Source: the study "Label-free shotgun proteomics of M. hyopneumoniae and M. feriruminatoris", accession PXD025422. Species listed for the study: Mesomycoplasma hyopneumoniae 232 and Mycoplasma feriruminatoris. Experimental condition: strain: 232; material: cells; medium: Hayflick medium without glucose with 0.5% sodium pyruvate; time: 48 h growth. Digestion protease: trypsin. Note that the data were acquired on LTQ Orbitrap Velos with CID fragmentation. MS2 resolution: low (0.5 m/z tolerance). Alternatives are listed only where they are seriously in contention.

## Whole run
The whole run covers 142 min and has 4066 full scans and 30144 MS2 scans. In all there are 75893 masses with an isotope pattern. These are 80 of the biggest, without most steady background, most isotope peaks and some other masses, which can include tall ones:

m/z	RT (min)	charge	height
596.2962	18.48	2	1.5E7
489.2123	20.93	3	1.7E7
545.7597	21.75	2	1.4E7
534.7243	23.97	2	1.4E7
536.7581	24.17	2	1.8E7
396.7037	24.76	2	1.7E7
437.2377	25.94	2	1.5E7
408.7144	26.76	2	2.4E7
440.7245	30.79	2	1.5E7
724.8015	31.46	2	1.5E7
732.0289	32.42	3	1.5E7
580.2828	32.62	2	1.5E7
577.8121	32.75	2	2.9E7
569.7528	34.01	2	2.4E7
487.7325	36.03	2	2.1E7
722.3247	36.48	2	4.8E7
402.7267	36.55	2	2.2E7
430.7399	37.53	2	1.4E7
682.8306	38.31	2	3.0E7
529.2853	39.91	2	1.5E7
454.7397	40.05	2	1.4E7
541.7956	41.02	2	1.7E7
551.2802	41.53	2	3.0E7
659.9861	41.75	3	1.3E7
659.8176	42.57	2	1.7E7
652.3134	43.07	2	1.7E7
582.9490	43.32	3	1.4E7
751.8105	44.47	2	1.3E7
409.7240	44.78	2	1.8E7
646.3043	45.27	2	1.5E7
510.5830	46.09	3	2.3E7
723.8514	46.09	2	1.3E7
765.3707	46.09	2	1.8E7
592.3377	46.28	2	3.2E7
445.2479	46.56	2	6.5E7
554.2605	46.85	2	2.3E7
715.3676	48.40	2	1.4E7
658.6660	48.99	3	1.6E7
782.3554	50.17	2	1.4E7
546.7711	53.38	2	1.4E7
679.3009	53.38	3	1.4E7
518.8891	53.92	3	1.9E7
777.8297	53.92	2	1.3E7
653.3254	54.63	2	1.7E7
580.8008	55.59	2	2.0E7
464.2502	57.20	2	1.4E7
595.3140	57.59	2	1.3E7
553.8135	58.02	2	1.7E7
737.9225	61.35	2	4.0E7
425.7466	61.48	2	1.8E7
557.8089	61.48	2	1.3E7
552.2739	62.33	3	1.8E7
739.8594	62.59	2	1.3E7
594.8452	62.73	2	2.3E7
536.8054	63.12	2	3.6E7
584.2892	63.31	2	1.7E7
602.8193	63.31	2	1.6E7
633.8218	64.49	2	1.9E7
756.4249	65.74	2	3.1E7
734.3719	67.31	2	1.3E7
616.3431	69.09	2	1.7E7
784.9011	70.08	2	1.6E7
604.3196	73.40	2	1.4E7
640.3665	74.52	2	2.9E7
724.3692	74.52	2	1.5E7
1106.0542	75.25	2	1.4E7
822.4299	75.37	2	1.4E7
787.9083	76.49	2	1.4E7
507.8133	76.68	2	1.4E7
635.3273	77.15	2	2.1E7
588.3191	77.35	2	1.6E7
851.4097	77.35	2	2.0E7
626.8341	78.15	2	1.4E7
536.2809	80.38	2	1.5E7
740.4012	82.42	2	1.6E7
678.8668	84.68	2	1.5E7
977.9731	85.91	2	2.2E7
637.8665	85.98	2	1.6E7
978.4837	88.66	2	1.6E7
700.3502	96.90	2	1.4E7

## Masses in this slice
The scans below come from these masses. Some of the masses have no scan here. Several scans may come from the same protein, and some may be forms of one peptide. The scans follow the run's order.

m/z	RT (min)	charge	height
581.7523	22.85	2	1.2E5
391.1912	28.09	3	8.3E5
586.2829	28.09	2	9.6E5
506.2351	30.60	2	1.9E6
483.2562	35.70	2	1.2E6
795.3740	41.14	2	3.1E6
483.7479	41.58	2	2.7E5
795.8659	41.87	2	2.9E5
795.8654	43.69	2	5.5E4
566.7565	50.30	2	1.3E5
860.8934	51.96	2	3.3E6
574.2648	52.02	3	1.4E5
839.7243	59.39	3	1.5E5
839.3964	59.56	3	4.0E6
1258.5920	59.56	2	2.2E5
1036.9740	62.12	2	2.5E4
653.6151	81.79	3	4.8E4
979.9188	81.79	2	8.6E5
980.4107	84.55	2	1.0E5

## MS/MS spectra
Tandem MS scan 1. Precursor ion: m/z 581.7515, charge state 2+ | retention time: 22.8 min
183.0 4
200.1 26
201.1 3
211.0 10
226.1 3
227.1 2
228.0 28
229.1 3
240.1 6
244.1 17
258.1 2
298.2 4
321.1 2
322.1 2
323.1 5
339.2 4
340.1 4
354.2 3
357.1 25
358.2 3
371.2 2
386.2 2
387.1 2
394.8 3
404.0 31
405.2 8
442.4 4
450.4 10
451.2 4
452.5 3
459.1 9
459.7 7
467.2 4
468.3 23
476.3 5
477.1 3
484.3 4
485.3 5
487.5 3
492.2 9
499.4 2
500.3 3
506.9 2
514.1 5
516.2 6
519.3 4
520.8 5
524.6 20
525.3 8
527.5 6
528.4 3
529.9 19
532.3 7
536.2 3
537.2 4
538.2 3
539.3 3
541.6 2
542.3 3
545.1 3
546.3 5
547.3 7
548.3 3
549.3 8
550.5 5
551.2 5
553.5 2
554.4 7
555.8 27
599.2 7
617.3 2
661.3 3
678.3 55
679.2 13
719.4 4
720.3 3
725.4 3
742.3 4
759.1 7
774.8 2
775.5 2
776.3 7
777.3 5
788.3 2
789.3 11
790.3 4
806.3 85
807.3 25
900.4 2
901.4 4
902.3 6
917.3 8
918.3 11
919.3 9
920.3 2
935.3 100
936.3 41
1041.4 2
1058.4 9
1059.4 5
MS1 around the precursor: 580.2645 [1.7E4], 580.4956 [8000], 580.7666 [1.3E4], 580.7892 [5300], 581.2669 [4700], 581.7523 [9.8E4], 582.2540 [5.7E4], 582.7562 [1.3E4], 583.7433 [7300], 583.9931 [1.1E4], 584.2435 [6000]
Assignment: NLEQNC[+57.0215]C[+57.0215]PK, 0.99
Protein: ATPase dynein-related AAA domain-containing protein (mhp696, Q5ZZL2, Mesomycoplasma hyopneumoniae)
Fragment annotation: y7 at 935.3, y6 at 806.3, y5 at 678.3, y7+i at 936.3, y3 at 404.0, b2 at 228.0, a2 at 200.1, y6+i at 807.3, b3 at 357.1, y7^2 or b4-NH3 at 468.3, y8^2 at 524.6, y2 at 244.1, y5+i at 679.2, y6-NH3 at 789.3, y7-NH3 at 918.3, b2-NH3 at 211.0, y7-H2O^2 at 459.1, b7 at 919.3, y7-H2O at 917.3, y3+i at 405.2, b5 at 599.2, b7-NH3 at 902.3, b7-H2O at 901.4, b6-NH3 at 742.3, b4-H2O at 467.2, y6-NH3+i at 790.3, b3+i at 358.2, y2-H2O at 226.1, b7+i at 920.3, y3-NH3 at 387.1

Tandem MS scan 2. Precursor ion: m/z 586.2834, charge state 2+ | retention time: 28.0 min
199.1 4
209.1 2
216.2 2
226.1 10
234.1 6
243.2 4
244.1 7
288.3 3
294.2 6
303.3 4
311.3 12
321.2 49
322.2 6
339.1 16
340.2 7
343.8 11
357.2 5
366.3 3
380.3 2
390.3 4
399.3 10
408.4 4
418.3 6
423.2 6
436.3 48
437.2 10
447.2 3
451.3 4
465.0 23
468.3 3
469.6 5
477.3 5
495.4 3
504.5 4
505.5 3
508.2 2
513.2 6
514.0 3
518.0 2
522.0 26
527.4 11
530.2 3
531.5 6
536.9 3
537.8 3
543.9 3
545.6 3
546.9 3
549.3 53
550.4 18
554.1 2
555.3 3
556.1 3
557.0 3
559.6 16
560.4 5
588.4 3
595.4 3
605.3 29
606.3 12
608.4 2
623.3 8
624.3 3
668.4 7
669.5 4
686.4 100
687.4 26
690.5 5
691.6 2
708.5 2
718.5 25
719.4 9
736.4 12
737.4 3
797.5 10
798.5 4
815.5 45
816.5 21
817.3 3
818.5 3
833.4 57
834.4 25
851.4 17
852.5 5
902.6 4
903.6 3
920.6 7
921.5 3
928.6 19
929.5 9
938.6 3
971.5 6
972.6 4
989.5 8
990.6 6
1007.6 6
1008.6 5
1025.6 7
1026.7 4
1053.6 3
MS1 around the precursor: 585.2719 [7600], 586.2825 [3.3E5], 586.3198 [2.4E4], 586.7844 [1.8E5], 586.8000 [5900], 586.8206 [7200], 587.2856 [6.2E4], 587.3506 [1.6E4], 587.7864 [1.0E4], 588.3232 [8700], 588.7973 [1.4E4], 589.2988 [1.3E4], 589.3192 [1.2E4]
Assignment: ENLEHIDSSK, 0.99
Protein: ATPase dynein-related AAA domain-containing protein (mhp696, Q5ZZL2, Mesomycoplasma hyopneumoniae)
Fragment annotation: y6 at 686.4, b7-H2O at 833.4, y5 at 549.3, y3 at 321.2, y4 at 436.3, y7 at 815.5, b5-H2O at 605.3, y6+i at 687.4, y9^2 at 522.0, b6-H2O at 718.5, y8^2 at 465.0, y7+i at 816.5, y8 at 928.6, y5+i at 550.4, b7 at 851.4, b3-H2O at 339.1, b6 at 736.4, y6^2 at 343.8, y4+i at 437.2, y7-H2O at 797.5, b2-H2O at 226.1, y7-H2O^2 at 399.3, y8+i at 929.5, b5 at 623.3, y6-H2O at 668.4, b8-H2O at 920.6, b2 at 244.1, y2 at 234.1, b9-H2O at 1007.6, y4-H2O at 418.3, b7+i at 852.5, b3 at 357.2, y6-H2O+i at 669.5, y3-H2O at 303.3, b6+i at 737.4, b8 at 938.6, b4-H2O at 468.3, b5+i at 624.3, a5 at 595.4

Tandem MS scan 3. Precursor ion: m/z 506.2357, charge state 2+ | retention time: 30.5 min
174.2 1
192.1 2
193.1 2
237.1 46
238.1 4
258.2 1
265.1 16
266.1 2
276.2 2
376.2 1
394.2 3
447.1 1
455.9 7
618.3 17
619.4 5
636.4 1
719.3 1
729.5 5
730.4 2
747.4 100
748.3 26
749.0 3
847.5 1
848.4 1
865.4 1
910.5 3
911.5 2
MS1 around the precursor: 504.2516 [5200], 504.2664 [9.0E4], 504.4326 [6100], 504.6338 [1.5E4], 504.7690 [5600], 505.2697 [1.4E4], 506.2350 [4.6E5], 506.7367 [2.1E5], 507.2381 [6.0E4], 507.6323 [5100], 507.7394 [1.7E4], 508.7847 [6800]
Assignment: TYEDNIEK, 0.99
Protein: ATPase dynein-related AAA domain-containing protein (mhp696, Q5ZZL2, Mesomycoplasma hyopneumoniae)
Fragment annotation: y6 at 747.4, a2 at 237.1, y6+i at 748.3, y5 at 618.3, b2 at 265.1, y7^2 at 455.9, y6-H2O at 729.5, y5+i at 619.4, y7 at 910.5, b3 at 394.2, y2 at 276.2, y7+i at 911.5, b3-H2O at 376.2, b7 at 865.4, b7-NH3 at 848.4

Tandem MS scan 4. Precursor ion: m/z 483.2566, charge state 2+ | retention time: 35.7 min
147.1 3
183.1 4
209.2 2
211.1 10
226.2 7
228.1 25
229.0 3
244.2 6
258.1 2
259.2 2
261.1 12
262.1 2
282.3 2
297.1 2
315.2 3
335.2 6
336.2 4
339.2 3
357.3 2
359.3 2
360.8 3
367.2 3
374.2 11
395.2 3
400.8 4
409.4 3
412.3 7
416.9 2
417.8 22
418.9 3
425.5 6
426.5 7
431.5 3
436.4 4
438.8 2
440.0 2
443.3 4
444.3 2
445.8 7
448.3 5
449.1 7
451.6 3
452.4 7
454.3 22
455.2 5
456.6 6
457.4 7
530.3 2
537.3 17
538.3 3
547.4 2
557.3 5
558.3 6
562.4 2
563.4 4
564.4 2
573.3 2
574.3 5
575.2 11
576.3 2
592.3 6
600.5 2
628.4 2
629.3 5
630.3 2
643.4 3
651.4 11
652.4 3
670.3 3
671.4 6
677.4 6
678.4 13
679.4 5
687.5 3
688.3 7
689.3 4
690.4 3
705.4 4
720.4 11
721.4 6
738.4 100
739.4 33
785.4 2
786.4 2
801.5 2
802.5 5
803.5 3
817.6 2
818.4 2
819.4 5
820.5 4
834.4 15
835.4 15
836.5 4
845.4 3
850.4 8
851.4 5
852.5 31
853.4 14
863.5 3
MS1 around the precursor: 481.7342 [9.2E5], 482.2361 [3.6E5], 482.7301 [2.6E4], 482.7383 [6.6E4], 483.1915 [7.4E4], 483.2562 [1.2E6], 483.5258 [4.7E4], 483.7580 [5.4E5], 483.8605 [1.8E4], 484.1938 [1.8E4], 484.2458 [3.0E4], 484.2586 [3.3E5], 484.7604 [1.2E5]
Assignment: INSNYLNK, 0.99
Protein: ATPase dynein-related AAA domain-containing protein (mhp696, Q5ZZL2, Mesomycoplasma hyopneumoniae)
Fragment annotation: y6 at 738.4, y6+i at 739.4, y7 at 852.5, b2 at 228.1, y7-H2O^2 at 417.8, y4 at 537.3, y7-H2O at 834.4, y7+i at 853.4, y2 at 261.1, y6-H2O at 720.4, y3 at 374.2, y5 at 651.4, b5-NH3 at 575.2, b2-NH3 at 211.1, b6-NH3 at 688.3, b5 at 592.3, b7 at 819.4, b5-H2O at 574.3, b6 at 705.4, b6-NH3+i at 689.3, y5+i at 652.4, b3 at 315.2, y4+i at 538.3, y1 at 147.1, b3-H2O at 297.1, b7-H2O at 801.5, b5-NH3+i at 576.3

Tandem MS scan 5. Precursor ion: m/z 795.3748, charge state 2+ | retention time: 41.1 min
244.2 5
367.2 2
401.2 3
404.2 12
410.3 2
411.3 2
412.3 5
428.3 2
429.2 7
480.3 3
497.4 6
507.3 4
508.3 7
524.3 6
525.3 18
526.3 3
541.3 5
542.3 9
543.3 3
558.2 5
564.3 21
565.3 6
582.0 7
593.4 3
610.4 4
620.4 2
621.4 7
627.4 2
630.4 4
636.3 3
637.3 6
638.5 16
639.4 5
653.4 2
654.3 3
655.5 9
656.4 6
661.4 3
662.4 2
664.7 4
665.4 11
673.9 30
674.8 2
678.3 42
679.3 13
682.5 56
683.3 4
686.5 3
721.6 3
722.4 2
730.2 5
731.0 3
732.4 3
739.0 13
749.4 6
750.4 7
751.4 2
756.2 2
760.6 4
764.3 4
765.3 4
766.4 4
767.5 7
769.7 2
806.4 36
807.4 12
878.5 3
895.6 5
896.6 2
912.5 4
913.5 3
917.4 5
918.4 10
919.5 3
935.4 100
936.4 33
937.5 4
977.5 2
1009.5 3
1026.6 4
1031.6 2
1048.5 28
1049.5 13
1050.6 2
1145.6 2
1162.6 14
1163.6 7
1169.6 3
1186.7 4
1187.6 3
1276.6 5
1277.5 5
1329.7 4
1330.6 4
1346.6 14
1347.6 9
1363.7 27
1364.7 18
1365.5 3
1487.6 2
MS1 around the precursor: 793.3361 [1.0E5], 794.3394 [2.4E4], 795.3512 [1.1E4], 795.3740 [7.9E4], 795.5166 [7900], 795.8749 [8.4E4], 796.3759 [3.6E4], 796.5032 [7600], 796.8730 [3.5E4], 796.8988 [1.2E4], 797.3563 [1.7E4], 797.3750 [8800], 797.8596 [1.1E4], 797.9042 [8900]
Relative to scan 1, this peptide measures about 427.25 Da heavier. Shared peaks include that scan's y2, y3, y5, y6 and y7. Shifted by that mass: that scan's b2 to 655.5 (b6 here), b5 to 1026.6 (b9 here), b7 to 1346.6 (b11 here).
Assignment: IISNNLEQNC[+57.0215]C[+57.0215]PK, 0.99
Protein: ATPase dynein-related AAA domain-containing protein (mhp696, Q5ZZL2, Mesomycoplasma hyopneumoniae)
Fragment annotation: y7 at 935.4, y11^2 at 682.5, y5 at 678.3, y6 at 806.4, y7+i at 936.4, y8 at 1048.5, y11 at 1363.7, y4 at 564.3, y11+i at 1364.7, b5-NH3 at 525.3, b6-NH3 at 638.5, b11 at 1346.6, y9 at 1162.6, y12^2 at 739.0, y5+i at 679.3, y8+i at 1049.5, y3 at 404.2, y6+i at 807.4, y7-NH3 at 918.4, b6 at 655.5, b11+i at 1347.6, b5 at 542.3, y9+i at 1163.6, b7-NH3 at 767.5, b5-H2O at 524.3, b6-H2O at 637.3, y4+i at 565.3, y7-H2O at 917.4, y10 at 1276.6, b6-NH3+i at 639.4, y10+i at 1277.5, y2 at 244.2, b8-NH3 at 895.6, b8 at 912.5, b7-H2O at 766.4, b10 at 1186.7, b9 at 1026.6, b5-NH3+i at 526.3, b5+i at 543.3, y7-NH3+i at 919.5, b10-NH3 at 1169.6, b9-NH3 at 1009.5, b8+i at 913.5, b10+i at 1187.6, b8-NH3+i at 896.6, b4-NH3 at 411.3, b4 at 428.3, a6 at 627.4, b4-H2O at 410.3, y9-NH3 at 1145.6

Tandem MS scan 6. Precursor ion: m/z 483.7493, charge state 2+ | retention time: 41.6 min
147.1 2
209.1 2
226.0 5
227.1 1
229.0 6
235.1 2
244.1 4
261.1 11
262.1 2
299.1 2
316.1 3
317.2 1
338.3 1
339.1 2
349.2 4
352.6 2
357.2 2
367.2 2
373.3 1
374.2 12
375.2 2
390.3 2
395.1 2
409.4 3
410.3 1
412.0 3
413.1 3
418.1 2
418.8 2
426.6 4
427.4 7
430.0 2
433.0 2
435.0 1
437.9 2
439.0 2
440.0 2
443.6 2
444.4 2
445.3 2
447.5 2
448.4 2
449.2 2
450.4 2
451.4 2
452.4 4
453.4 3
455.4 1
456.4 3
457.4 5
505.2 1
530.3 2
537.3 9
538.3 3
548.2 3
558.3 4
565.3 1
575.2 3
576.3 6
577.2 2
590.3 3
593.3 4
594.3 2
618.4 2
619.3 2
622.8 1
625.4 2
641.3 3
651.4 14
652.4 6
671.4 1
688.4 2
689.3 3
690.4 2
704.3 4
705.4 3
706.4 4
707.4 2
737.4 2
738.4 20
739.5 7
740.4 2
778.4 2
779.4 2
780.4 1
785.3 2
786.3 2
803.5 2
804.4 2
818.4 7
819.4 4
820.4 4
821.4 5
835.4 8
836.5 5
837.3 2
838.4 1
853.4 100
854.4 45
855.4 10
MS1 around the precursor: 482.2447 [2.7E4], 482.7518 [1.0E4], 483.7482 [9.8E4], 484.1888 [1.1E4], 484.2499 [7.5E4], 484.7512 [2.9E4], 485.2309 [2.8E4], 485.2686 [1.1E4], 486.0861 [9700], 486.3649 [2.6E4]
Relative to scan 4, the neutral mass is about 0.99 Da heavier. Shared peaks include scan 4's y1, y2, y3, y4, y5 and y6.
Assignment: IN[+0.9840]SNYLNK, 0.99
Protein: ATPase dynein-related AAA domain-containing protein (mhp696, Q5ZZL2, Mesomycoplasma hyopneumoniae)
Fragment annotation: y7 at 853.4, y7+i at 854.4, y6 at 738.4, y5 at 651.4, y3 at 374.2, y2 at 261.1, y4 at 537.3, y7-H2O at 835.4, y6+i at 739.5, b5-NH3 at 576.3, y5+i at 652.4, b2 at 229.0, b7 at 820.4, b5 at 593.3, b6 at 706.4, y4+i at 538.3, b5-H2O at 575.2, b6-NH3 at 689.3, b3 at 316.1, y3+i at 375.2, y1 at 147.1, b6+i at 707.4, b5+i at 594.3, b5-NH3+i at 577.2

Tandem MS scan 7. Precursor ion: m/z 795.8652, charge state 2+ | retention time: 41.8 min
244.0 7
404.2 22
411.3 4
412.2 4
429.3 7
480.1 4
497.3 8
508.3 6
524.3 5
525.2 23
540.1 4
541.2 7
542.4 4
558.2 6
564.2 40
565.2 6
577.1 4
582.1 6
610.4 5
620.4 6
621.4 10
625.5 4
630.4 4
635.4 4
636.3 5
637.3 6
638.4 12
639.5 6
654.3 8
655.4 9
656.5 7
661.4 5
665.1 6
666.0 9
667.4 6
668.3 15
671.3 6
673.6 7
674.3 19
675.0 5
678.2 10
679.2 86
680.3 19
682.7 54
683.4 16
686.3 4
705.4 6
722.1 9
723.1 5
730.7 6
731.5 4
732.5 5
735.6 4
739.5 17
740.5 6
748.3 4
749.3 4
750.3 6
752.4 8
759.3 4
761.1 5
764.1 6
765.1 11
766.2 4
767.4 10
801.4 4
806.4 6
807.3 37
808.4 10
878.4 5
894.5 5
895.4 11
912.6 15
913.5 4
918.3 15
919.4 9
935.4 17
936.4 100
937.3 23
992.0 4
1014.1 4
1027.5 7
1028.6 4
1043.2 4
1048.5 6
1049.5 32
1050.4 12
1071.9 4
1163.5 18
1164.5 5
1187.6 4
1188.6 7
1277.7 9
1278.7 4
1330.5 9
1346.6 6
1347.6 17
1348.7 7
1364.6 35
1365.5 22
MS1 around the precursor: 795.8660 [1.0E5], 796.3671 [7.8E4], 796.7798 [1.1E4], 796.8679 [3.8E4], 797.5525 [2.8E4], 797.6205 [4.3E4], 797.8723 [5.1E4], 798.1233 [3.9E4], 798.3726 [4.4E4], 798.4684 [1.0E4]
Against scan 5, this peptide measures about 0.98 Da heavier. Recurring here: scan 5's b5, b6, b8, y3, y4 and y11^2.
Assignment: IISNNLEQN[+0.9840]C[+57.0215]C[+57.0215]PK, 0.98
Protein: ATPase dynein-related AAA domain-containing protein (mhp696, Q5ZZL2, Mesomycoplasma hyopneumoniae)
Fragment annotation: y7 at 936.4, y5 at 679.2, y11^2 at 682.7, y4 at 564.2, y6 at 807.3, y11 at 1364.6, y8 at 1049.5, b5-NH3 at 525.2, y7+i at 937.3, y3 at 404.2, y11+i at 1365.5, y5+i at 680.3, y9 at 1163.5, y12^2 at 739.5, b11 at 1347.6, y7-H2O at 918.3, b8 at 912.6, y8+i at 1050.4, b6-NH3 at 638.4, b8-NH3 at 895.4, b7-NH3 at 767.4, y6+i at 808.4, y7-H2O+i at 919.4, b11-NH3 at 1330.5, y10 at 1277.7, b6 at 655.4, b9 at 1027.5, b11+i at 1348.7, y4+i at 565.2, y11-H2O at 1346.6, b6-H2O at 637.3, b5-H2O at 524.3, b8-H2O at 894.5, y9+i at 1164.5, b10 at 1187.6, b5 at 542.4, b4-NH3 at 411.3, y10+i at 1278.7, b9+i at 1028.6, b8+i at 913.5

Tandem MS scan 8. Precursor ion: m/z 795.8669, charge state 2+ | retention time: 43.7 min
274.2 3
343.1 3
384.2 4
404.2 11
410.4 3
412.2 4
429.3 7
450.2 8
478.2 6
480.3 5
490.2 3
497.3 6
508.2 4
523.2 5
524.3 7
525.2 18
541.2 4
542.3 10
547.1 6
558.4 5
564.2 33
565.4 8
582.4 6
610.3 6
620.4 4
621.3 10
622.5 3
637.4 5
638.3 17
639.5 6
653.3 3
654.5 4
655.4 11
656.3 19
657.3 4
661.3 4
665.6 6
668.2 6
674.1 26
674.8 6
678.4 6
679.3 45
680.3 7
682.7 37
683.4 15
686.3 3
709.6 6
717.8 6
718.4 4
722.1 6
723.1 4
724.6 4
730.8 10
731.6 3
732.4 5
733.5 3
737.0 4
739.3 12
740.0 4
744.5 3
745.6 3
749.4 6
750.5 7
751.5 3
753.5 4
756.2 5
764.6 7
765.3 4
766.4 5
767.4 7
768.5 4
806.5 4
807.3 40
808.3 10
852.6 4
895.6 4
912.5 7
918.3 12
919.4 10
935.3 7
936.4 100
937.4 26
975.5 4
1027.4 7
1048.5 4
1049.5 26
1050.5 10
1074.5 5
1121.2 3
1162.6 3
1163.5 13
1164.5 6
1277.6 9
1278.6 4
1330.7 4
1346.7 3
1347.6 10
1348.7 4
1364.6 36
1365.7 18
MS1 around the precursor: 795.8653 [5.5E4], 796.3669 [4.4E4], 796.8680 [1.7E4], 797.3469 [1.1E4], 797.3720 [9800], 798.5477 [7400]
Same precursor as scan 7, but 2 min later. Recurring here: that scan's y6, y7, y8, y9, y10, y11, y11^2 and y12^2.
Assignment: IISNNLEQN[+0.9840]C[+57.0215]C[+57.0215]PK, 0.98
Protein: ATPase dynein-related AAA domain-containing protein (mhp696, Q5ZZL2, Mesomycoplasma hyopneumoniae)
Fragment annotation: y7 at 936.4, y5 at 679.3, y6 at 807.3, y11^2 at 682.7, y11 at 1364.6, y4 at 564.2, y7+i at 937.4, y8 at 1049.5, y11+i at 1365.7, b5-NH3 or y8^2 at 525.2, b6-NH3 at 638.3, y9 at 1163.5, y12^2 at 739.3, y7-H2O at 918.3, b6 at 655.4, y3 at 404.2, y8+i at 1050.5, b5 at 542.3, b11 at 1347.6, y6+i at 808.3, y10 at 1277.6, y4+i at 565.4, y5+i at 680.3, b5-H2O at 524.3, b9 at 1027.4, b7-NH3 at 767.4, b8 at 912.5, y9+i at 1164.5, b6-H2O at 637.4, b7-H2O at 766.4, b7-NH3+i at 768.5, b11+i at 1348.7, y10+i at 1278.6, b8-NH3 at 895.6, b11-NH3 at 1330.7, y5-H2O at 661.3

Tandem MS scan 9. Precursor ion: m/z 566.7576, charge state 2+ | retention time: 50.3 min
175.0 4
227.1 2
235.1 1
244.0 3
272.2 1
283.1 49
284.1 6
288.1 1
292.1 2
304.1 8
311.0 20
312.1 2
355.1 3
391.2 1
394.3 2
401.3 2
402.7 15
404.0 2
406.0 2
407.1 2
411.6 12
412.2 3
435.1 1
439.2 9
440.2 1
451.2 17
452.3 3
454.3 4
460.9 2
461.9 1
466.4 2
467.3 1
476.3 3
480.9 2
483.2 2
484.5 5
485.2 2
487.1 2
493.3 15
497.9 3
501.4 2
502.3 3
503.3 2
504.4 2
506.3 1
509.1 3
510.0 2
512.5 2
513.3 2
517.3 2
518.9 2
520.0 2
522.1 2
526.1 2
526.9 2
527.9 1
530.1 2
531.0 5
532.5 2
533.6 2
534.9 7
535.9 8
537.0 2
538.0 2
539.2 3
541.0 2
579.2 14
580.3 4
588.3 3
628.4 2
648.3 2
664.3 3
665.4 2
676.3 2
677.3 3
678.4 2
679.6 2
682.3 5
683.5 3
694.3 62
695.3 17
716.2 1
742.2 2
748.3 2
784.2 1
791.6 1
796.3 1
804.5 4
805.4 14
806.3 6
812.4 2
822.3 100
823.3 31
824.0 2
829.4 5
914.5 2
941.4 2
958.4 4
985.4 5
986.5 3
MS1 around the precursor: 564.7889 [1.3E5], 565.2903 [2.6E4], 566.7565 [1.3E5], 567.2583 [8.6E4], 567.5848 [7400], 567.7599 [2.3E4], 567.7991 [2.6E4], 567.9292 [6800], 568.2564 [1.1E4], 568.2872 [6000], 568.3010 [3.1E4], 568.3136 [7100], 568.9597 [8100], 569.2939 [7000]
Assignment: FYQDQFER, 0.99
Protein: ATPase dynein-related AAA domain-containing protein (mhp696, Q5ZZL2, Mesomycoplasma hyopneumoniae)
Fragment annotation: y6 at 822.3, y5 at 694.3, a2 at 283.1, y6+i at 823.3, b2 at 311.0, y3 at 451.2, y5+i at 695.3, y7^2 at 493.3, y6-H2O^2 at 402.7, y4 at 579.2, y6-NH3 at 805.4, y6^2 at 411.6, b3 at 439.2, y2 at 304.1, y6-NH3+i at 806.3, y7 at 985.4, b5 at 682.3, b6 at 829.4, y4+i at 580.3, y1 at 175.0, b7 at 958.4, y3+i at 452.3, y7+i at 986.5, y5-NH3 at 677.3, b5-H2O at 664.3, y5-H2O at 676.3, b3+i at 440.2

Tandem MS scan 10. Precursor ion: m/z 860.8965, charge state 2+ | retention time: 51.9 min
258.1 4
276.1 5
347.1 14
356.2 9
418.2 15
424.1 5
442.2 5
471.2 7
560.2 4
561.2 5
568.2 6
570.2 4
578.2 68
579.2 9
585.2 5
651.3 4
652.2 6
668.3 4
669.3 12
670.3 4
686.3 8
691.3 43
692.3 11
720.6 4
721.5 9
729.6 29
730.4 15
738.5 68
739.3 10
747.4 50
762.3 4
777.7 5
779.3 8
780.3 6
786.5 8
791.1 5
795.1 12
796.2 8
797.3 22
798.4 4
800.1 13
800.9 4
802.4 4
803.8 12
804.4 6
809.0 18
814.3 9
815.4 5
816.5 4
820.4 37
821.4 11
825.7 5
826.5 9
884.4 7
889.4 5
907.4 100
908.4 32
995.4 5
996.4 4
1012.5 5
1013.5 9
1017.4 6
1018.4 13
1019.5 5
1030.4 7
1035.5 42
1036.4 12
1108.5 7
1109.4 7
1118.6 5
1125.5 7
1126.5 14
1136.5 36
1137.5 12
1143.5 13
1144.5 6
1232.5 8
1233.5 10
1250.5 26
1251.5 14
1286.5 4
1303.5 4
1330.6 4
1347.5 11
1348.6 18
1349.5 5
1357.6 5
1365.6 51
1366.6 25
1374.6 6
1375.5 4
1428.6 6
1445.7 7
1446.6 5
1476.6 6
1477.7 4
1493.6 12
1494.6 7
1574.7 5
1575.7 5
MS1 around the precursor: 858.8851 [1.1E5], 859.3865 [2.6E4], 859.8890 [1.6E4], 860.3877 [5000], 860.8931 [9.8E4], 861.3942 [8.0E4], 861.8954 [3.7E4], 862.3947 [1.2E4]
Assignment: NLQDNTQSEIC[+57.0215]AAEK, 0.99
Protein: ATPase dynein-related AAA domain-containing protein (mhp696, Q5ZZL2, Mesomycoplasma hyopneumoniae)
Fragment annotation: y8 at 907.4, y13-H2O^2 at 738.5, y5 at 578.2, y12 at 1365.6, y13^2 at 747.4, y6 at 691.3, y9 at 1035.5, y7 at 820.4, y10 at 1136.5, y8+i at 908.4, y11 at 1250.5, y12+i at 1366.6, b7-NH3 at 797.3, y12-NH3 at 1348.6, y4 at 418.2, b10-NH3 at 1126.5, y3 at 347.1, y11+i at 1251.5, y9-NH3 at 1018.4, b10 at 1143.5, y14^2 at 803.8, b6-NH3 at 669.3, y13 at 1493.6, y10+i at 1137.5, y9+i at 1036.4, y12-H2O at 1347.5, y7+i at 821.4, y6+i at 692.3, y11-NH3 at 1233.5, y5+i at 579.2, b9-NH3 at 1013.5, b3 at 356.2, b7 at 814.3, b6 at 686.3, y11-H2O at 1232.5, b4 at 471.2, y13+i at 1494.6, b9 at 1030.4, b13 at 1445.7, b8-NH3 at 884.4, b10-H2O at 1125.5, y13-NH3 at 1476.6, b13-NH3 at 1428.6, y9-H2O at 1017.4, b12 at 1374.6, b10+i at 1144.5, b5-NH3 at 568.2, b14+i at 1575.7, b13+i at 1446.6, y5-NH3 at 561.2, y2 at 276.1, y12-NH3+i at 1349.5, b14 at 1574.7, y8-H2O at 889.4, b7+i at 815.4, b5 at 585.2, y9-NH3+i at 1019.5, b12-NH3 at 1357.6, y10-H2O at 1118.6, b9-H2O at 1012.5, b11 at 1303.5, b6-H2O at 668.3, y13-NH3+i at 1477.7, b11-NH3 at 1286.5, b6-NH3+i at 670.3, y7-H2O at 802.4, y2-H2O at 258.1, b7-NH3+i at 798.4, b12+i at 1375.5, y5-H2O at 560.2

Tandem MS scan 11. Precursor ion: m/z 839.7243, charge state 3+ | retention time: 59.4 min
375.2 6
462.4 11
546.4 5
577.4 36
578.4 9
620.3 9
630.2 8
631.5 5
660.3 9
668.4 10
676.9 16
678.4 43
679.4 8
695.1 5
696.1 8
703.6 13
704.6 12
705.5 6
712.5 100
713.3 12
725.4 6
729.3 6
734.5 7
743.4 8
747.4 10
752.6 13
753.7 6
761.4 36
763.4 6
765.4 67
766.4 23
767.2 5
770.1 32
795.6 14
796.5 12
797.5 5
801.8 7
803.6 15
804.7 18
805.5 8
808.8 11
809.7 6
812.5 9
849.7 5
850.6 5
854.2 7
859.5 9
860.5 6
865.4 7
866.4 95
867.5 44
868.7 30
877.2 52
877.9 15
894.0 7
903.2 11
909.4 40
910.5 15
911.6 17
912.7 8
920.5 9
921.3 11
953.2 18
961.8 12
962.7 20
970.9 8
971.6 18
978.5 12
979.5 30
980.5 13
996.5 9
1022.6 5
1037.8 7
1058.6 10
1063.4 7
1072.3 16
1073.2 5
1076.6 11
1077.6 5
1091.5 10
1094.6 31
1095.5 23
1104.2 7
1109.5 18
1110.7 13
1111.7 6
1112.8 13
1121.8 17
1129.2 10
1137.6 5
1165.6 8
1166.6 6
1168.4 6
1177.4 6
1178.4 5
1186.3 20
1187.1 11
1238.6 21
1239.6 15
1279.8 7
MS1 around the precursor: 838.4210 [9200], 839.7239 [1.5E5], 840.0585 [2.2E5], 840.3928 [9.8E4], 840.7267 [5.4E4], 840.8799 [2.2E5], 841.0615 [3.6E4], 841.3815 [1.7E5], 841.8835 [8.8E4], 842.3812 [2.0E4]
Assignment: DQAESHQISLENADLTSTN[+0.9840]SVEK, 0.95
Protein: ATPase dynein-related AAA domain-containing protein (mhp696, Q5ZZL2, Mesomycoplasma hyopneumoniae)
Fragment annotation: b13^2 at 712.5, y8 at 866.4, y7 at 765.4, b16^2 at 877.2, y8+i at 867.5, y6 at 678.4, b8 at 909.4, y5 at 577.4, y14^2 at 761.4, b14^2 at 770.1, y10 at 1094.6, y9 at 979.5, y7+i at 766.4, y10+i at 1095.5, b11 at 1238.6, b22^2 at 1186.3, b10 at 1109.5, b21^2 at 1121.8, b17-H2O^2 at 911.6, b12^2 at 676.9, b20^2 at 1072.3, b8+i at 910.5, b11+i at 1239.6, b10+i at 1110.7, y9+i at 980.5, y4 at 462.4, y7-H2O at 747.4, b10-H2O at 1091.5, b9 at 996.5, b17^2 at 920.5, y5+i at 578.4, y6+i at 679.4, y11 at 1165.6, b18^2 at 970.9, y12 at 1279.8, y3 at 375.2, y11+i at 1166.6, y21^2 at 1137.6

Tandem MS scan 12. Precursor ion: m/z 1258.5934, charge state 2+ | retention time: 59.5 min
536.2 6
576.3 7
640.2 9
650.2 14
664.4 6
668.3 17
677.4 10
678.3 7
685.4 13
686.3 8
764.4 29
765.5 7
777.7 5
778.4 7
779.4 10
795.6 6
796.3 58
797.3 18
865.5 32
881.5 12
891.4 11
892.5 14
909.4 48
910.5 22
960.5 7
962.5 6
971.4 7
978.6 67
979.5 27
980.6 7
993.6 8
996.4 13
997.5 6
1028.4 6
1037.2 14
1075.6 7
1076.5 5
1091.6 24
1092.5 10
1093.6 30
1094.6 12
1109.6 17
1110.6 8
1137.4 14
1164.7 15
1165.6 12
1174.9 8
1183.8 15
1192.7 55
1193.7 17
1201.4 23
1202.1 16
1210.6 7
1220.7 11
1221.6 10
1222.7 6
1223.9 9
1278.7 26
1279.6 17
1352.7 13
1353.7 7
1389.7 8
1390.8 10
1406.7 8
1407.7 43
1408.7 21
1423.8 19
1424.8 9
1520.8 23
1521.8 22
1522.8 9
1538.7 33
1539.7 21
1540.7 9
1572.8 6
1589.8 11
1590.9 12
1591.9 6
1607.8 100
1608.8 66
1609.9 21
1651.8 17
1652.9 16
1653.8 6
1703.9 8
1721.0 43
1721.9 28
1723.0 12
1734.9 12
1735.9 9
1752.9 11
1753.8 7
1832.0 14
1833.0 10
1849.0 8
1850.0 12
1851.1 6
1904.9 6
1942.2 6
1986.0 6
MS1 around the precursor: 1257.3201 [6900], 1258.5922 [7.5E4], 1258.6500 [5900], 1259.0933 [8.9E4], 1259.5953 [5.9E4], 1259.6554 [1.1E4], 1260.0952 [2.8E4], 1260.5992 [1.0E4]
Against scan 11, the neutral mass is about 0.98 Da lighter. The peaks in common include scan 11's b8, b9, b10 and y21^2.
Assignment: DQAESHQISLENADLTSTNSVEK, 0.99
Protein: ATPase dynein-related AAA domain-containing protein (mhp696, Q5ZZL2, Mesomycoplasma hyopneumoniae)
Fragment annotation: y15 at 1607.8, y9 at 978.6, y15+i at 1608.8, b7 at 796.3, b8 at 909.4, y16 at 1721.0, y13 at 1407.7, b14 at 1538.7, y8 at 865.5, y10 at 1093.6, y7 at 764.4, y16+i at 1721.9, y12 at 1278.7, b10-H2O at 1091.6, y14 at 1520.8, y22^2 at 1201.4, b8+i at 910.5, y14+i at 1521.8, y13+i at 1408.7, b14+i at 1539.7, b13 at 1423.8, b7+i at 797.3, b10 at 1109.6, y12+i at 1279.6, b15 at 1651.8, b6 at 668.3, b15+i at 1652.9, y11 at 1164.7, y19^2 at 1037.2, b8-NH3 at 892.5, y21^2 at 1137.4, b12 at 1352.7, b9 at 996.4, y11+i at 1165.6, y10+i at 1094.6, b16-H2O at 1734.9, a8 at 881.5, b16 at 1752.9, b8-H2O at 891.4, y15-H2O at 1589.8, y6 at 677.4, b7-NH3 at 779.4, b13+i at 1424.8, b16-H2O+i at 1735.9, a6 or y12^2 at 640.2, y13-H2O at 1389.7, y17 at 1849.0, b10+i at 1110.6, y18^2 at 993.6, b13-NH3 at 1406.7, y16-NH3 at 1703.9, b7-H2O at 778.4, y7+i at 765.5, b16+i at 1753.8, y9-H2O at 960.5, y5 at 576.3, y10-H2O at 1075.6, b12+i at 1353.7, a11 at 1210.6, b9+i at 997.5, y18 at 1986.0

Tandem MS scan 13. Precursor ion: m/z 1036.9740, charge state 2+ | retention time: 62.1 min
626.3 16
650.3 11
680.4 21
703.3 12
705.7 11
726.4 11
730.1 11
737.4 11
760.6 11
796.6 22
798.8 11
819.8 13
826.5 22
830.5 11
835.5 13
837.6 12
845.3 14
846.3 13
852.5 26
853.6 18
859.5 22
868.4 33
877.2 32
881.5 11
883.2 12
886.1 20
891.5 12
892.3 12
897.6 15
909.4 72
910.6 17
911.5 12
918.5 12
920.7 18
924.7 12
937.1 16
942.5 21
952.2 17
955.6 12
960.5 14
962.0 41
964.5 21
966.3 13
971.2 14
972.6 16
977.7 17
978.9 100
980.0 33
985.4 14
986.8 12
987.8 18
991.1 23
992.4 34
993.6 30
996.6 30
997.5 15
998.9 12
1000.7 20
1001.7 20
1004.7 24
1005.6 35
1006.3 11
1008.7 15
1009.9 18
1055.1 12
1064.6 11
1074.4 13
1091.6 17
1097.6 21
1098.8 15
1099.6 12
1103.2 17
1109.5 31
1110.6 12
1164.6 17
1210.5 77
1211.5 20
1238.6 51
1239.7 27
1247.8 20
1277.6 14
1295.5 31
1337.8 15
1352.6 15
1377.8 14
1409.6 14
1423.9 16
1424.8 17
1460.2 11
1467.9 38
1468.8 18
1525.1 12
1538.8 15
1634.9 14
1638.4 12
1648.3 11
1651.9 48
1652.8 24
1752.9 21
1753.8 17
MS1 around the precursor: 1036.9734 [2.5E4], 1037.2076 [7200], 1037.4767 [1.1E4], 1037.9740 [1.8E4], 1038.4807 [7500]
Relative to scan 12, this peptide measures about 443.24 Da lighter. Shared peaks include scan 12's b8, b9, b10, b12, b14, b15 and b16. Shifted by that mass: that scan's y12 to 835.5 (y8 here), y13 to 964.5 (y9 here), y15 to 1164.6 (y11 here), y16 to 1277.6 (y12 here).
Assignment: DQAESHQISLENADLTSTN, 0.99
Protein: ATPase dynein-related AAA domain-containing protein (mhp696, Q5ZZL2, Mesomycoplasma hyopneumoniae)
Fragment annotation: b8 at 909.4, b11 at 1238.6, b15 at 1651.9, b16^2 at 877.2, b10 at 1109.5, b9 at 996.6, b11+i at 1239.7, b15+i at 1652.8, b16 at 1752.9, y9 at 964.5, b10-H2O at 1091.6, b8+i at 910.6, b16+i at 1753.8, y11 at 1164.6, b14 at 1538.8, b12 at 1352.6, b9+i at 997.5, y12 at 1277.6, y8 at 835.5, b10+i at 1110.6, b8-H2O at 891.5, y6 or b6-H2O at 650.3, a8 at 881.5

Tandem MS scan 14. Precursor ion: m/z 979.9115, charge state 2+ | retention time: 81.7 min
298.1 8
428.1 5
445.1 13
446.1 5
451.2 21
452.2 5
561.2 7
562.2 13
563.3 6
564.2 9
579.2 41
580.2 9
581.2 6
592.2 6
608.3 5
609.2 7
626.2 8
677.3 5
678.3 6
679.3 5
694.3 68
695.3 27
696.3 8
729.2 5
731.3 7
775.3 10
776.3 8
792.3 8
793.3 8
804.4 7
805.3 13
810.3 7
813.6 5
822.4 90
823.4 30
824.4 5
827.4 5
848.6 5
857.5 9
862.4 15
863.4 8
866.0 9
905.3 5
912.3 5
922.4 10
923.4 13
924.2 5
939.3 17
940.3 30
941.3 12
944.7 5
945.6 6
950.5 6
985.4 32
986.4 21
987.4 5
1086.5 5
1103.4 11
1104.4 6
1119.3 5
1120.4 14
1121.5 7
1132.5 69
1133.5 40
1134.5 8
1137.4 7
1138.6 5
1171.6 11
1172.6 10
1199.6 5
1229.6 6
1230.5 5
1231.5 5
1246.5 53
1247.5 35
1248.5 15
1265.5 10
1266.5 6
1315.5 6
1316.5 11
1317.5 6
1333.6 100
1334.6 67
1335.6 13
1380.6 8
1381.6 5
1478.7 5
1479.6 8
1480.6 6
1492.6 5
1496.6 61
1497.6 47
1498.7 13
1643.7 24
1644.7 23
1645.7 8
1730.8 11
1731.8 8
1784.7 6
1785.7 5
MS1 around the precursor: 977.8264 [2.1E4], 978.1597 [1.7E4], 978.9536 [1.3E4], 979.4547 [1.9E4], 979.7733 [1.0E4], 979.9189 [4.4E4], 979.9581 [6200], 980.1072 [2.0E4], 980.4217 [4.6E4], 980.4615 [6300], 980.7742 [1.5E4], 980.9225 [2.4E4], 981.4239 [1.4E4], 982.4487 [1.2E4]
Compared with scan 9, the neutral mass is about 826.31 Da heavier. Shared peaks include scan 9's y3, y4, y5, y6 and y7. Moved by the same mass: that scan's b2 to 1137.4 (b9 here), b3 to 1265.5 (b10 here), b7 to 1784.7 (b14 here).
Assignment: NNSFYSNFYQDQFER, 0.90
Protein: ATPase dynein-related AAA domain-containing protein (mhp696, Q5ZZL2, Mesomycoplasma hyopneumoniae)
Fragment annotation: y10 at 1333.6, y6 at 822.4, y8 at 1132.5, y5 at 694.3, y10+i at 1334.6, y11 at 1496.6, y9 at 1246.5, y11+i at 1497.6, y4 at 579.2, y8+i at 1133.5, y9+i at 1247.5, y7 at 985.4, y6+i at 823.4, y12 at 1643.7, y12+i at 1644.7, y3 at 451.2, y7+i at 986.4, b9-NH3 at 1120.4, y6-NH3 at 805.3, y4-NH3 at 562.2, y14^2 at 923.4, b4-H2O at 445.1, y10-NH3 at 1316.5, y13 at 1730.8, b10 at 1265.5, y4+i at 580.2, y13^2 at 866.0, b5 at 626.2, b11 at 1380.6, y11-NH3 at 1479.6, b3-H2O at 298.1, y13+i at 1731.8, y6-H2O at 804.4, b5-NH3 at 609.2, b9 at 1137.4, y4-H2O at 561.2, b9-NH3+i at 1121.5, b7-NH3 at 810.3, y10-NH3+i at 1317.5, y4-NH3+i at 563.3, b10+i at 1266.5, y10-H2O at 1315.5, b14 at 1784.7, y9-NH3 at 1229.6, y9-NH3+i at 1230.5, b7 at 827.4, b5-H2O at 608.3, b9+i at 1138.6, y11-H2O at 1478.7, b14+i at 1785.7, b11+i at 1381.6, b9-H2O at 1119.3, y3+i at 452.2, y5-NH3 at 677.3

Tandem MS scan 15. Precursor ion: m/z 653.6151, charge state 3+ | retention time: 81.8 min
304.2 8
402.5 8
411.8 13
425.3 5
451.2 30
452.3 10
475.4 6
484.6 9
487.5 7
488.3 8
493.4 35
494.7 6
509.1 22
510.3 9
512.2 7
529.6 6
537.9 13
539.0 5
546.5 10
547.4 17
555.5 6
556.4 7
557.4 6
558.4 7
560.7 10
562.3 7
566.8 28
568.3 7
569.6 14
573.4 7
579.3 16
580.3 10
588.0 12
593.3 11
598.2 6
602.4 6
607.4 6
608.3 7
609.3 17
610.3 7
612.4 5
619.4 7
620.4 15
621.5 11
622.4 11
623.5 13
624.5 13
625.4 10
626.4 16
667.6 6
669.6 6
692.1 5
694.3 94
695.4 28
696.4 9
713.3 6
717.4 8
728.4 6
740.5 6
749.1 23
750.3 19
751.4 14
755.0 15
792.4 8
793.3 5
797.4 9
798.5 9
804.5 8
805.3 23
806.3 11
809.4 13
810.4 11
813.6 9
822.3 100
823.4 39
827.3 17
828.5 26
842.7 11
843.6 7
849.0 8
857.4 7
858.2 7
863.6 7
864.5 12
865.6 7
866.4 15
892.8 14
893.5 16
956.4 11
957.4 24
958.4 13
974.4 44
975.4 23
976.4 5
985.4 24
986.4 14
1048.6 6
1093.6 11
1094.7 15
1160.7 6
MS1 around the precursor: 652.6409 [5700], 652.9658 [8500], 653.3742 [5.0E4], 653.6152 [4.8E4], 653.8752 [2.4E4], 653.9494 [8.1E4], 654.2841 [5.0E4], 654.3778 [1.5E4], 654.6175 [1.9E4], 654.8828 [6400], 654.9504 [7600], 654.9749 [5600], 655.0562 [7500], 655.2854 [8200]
Same neutral mass as scan 14, in a different charge state and at about the same time. The peaks in common include that scan's b7, y3, y4, y5, y6 and y7.
Assignment: NNSFYSNFYQDQFER, 0.99
Protein: ATPase dynein-related AAA domain-containing protein (mhp696, Q5ZZL2, Mesomycoplasma hyopneumoniae)
Fragment annotation: y6 at 822.3, y5 at 694.3, b8 at 974.4, y6+i at 823.4, y7^2 at 493.4, y3 at 451.2, y8^2 at 566.8, y5+i at 695.4, b13^2 at 828.5, y7 at 985.4, b8+i at 975.4, y6-NH3 at 805.3, y11^2 at 749.1, b7 at 827.3, y4 at 579.3, b12^2 at 755.0, y7+i at 986.4, b14^2 at 892.8, y6^2 at 411.8, y6-NH3+i at 806.3, y3+i at 452.3, y2 at 304.2, b5-H2O at 608.3, b6 at 713.3, a5 at 598.2

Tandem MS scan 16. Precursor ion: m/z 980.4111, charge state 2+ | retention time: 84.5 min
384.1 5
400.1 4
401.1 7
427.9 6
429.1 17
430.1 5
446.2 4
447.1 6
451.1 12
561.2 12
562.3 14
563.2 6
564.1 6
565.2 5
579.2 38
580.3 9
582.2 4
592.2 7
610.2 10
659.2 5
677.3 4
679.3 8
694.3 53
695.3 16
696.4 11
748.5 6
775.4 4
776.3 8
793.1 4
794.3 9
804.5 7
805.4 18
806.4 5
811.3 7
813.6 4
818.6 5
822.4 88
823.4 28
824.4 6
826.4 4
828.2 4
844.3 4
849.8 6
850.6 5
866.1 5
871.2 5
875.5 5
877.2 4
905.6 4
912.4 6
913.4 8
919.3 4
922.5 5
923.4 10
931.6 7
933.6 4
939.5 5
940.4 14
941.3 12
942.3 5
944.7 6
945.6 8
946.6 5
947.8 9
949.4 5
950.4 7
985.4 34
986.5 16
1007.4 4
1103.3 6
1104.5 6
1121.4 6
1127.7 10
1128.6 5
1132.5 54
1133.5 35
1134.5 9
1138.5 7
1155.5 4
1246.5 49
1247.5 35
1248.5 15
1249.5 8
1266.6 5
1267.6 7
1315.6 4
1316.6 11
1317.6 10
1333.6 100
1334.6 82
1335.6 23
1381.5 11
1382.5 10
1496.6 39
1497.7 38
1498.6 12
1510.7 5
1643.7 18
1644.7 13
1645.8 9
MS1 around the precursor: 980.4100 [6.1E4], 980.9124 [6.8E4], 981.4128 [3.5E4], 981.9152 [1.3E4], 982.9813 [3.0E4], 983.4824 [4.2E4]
Against scan 15, this peptide measures about 0.98 Da heavier. Recurring here: that scan's y3, y4, y5, y6 and y7.
Assignment: NN[+0.9840]SFYSNFYQDQFER, 0.65; alternatively NNSFYSN[+0.9840]FYQDQFER, 0.20; alternatively N[+0.9840]NSFYSNFYQDQFER, 0.10
The site of the modification is ambiguous.
Protein: ATPase dynein-related AAA domain-containing protein (mhp696, Q5ZZL2, Mesomycoplasma hyopneumoniae)
Fragment annotation, taking the likeliest candidate: y10 at 1333.6, y6 at 822.4, y10+i at 1334.6, y8 at 1132.5, y5 at 694.3, y9 at 1246.5, y11 at 1496.6, y4 at 579.2, y11+i at 1497.7, y9+i at 1247.5, y8+i at 1133.5, y7 at 985.4, y6+i at 823.4, y12 at 1643.7, y6-NH3 at 805.4, y7+i at 986.5, y5+i at 695.3, y4-NH3 at 562.3, y12+i at 1644.7, y3 at 451.1, y4-H2O at 561.2, y10-NH3 at 1316.6, b11 at 1381.5, y10-NH3+i at 1317.6, b11+i at 1382.5, b5-NH3 at 610.2, y14^2 at 923.4, y4+i at 580.3, b7-NH3 at 811.3, b9 at 1138.5, y4-NH3+i at 563.2, b4-NH3 at 447.1, b9-NH3 at 1121.4, b10 at 1266.6, y6-NH3+i at 806.4, y5-NH3 at 677.3, y10-H2O at 1315.6, b7 at 828.2, b4-H2O at 446.2

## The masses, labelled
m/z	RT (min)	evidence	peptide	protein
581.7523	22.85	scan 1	NLEQNC[+57.0215]C[+57.0215]PK	mhp696
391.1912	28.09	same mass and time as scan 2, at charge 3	ENLEHIDSSK	mhp696
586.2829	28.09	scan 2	ENLEHIDSSK	mhp696
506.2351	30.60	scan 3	TYEDNIEK	mhp696
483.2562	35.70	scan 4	INSNYLNK	mhp696
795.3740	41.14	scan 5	IISNNLEQNC[+57.0215]C[+57.0215]PK	mhp696
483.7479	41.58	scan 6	IN[+0.9840]SNYLNK	mhp696
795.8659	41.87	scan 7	IISNNLEQN[+0.9840]C[+57.0215]C[+57.0215]PK	mhp696
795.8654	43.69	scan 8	IISNNLEQN[+0.9840]C[+57.0215]C[+57.0215]PK	mhp696
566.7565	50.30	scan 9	FYQDQFER	mhp696
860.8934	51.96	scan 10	NLQDNTQSEIC[+57.0215]AAEK	mhp696
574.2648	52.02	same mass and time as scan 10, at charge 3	NLQDNTQSEIC[+57.0215]AAEK	mhp696
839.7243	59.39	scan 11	DQAESHQISLENADLTSTN[+0.9840]SVEK	mhp696
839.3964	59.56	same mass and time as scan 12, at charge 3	DQAESHQISLENADLTSTNSVEK	mhp696
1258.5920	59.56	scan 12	DQAESHQISLENADLTSTNSVEK	mhp696
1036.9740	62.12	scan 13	DQAESHQISLENADLTSTN	mhp696
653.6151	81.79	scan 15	NNSFYSNFYQDQFER	mhp696
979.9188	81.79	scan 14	NNSFYSNFYQDQFER	mhp696
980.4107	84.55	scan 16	NN[+0.9840]SFYSNFYQDQFER (site uncertain)	mhp696

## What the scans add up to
- Scans 1, 2, 3, 4, 5, 6, 7, 8, 9, 10, 11, 12, 13, 14, 15 and 16: 10 peptides of ATPase dynein-related AAA domain-containing protein (mhp696, Q5ZZL2, Mesomycoplasma hyopneumoniae). These scans cover residues 345-367, 383-395, 406-428, 441-455, 465-474 and 481-488 of its 867 residues.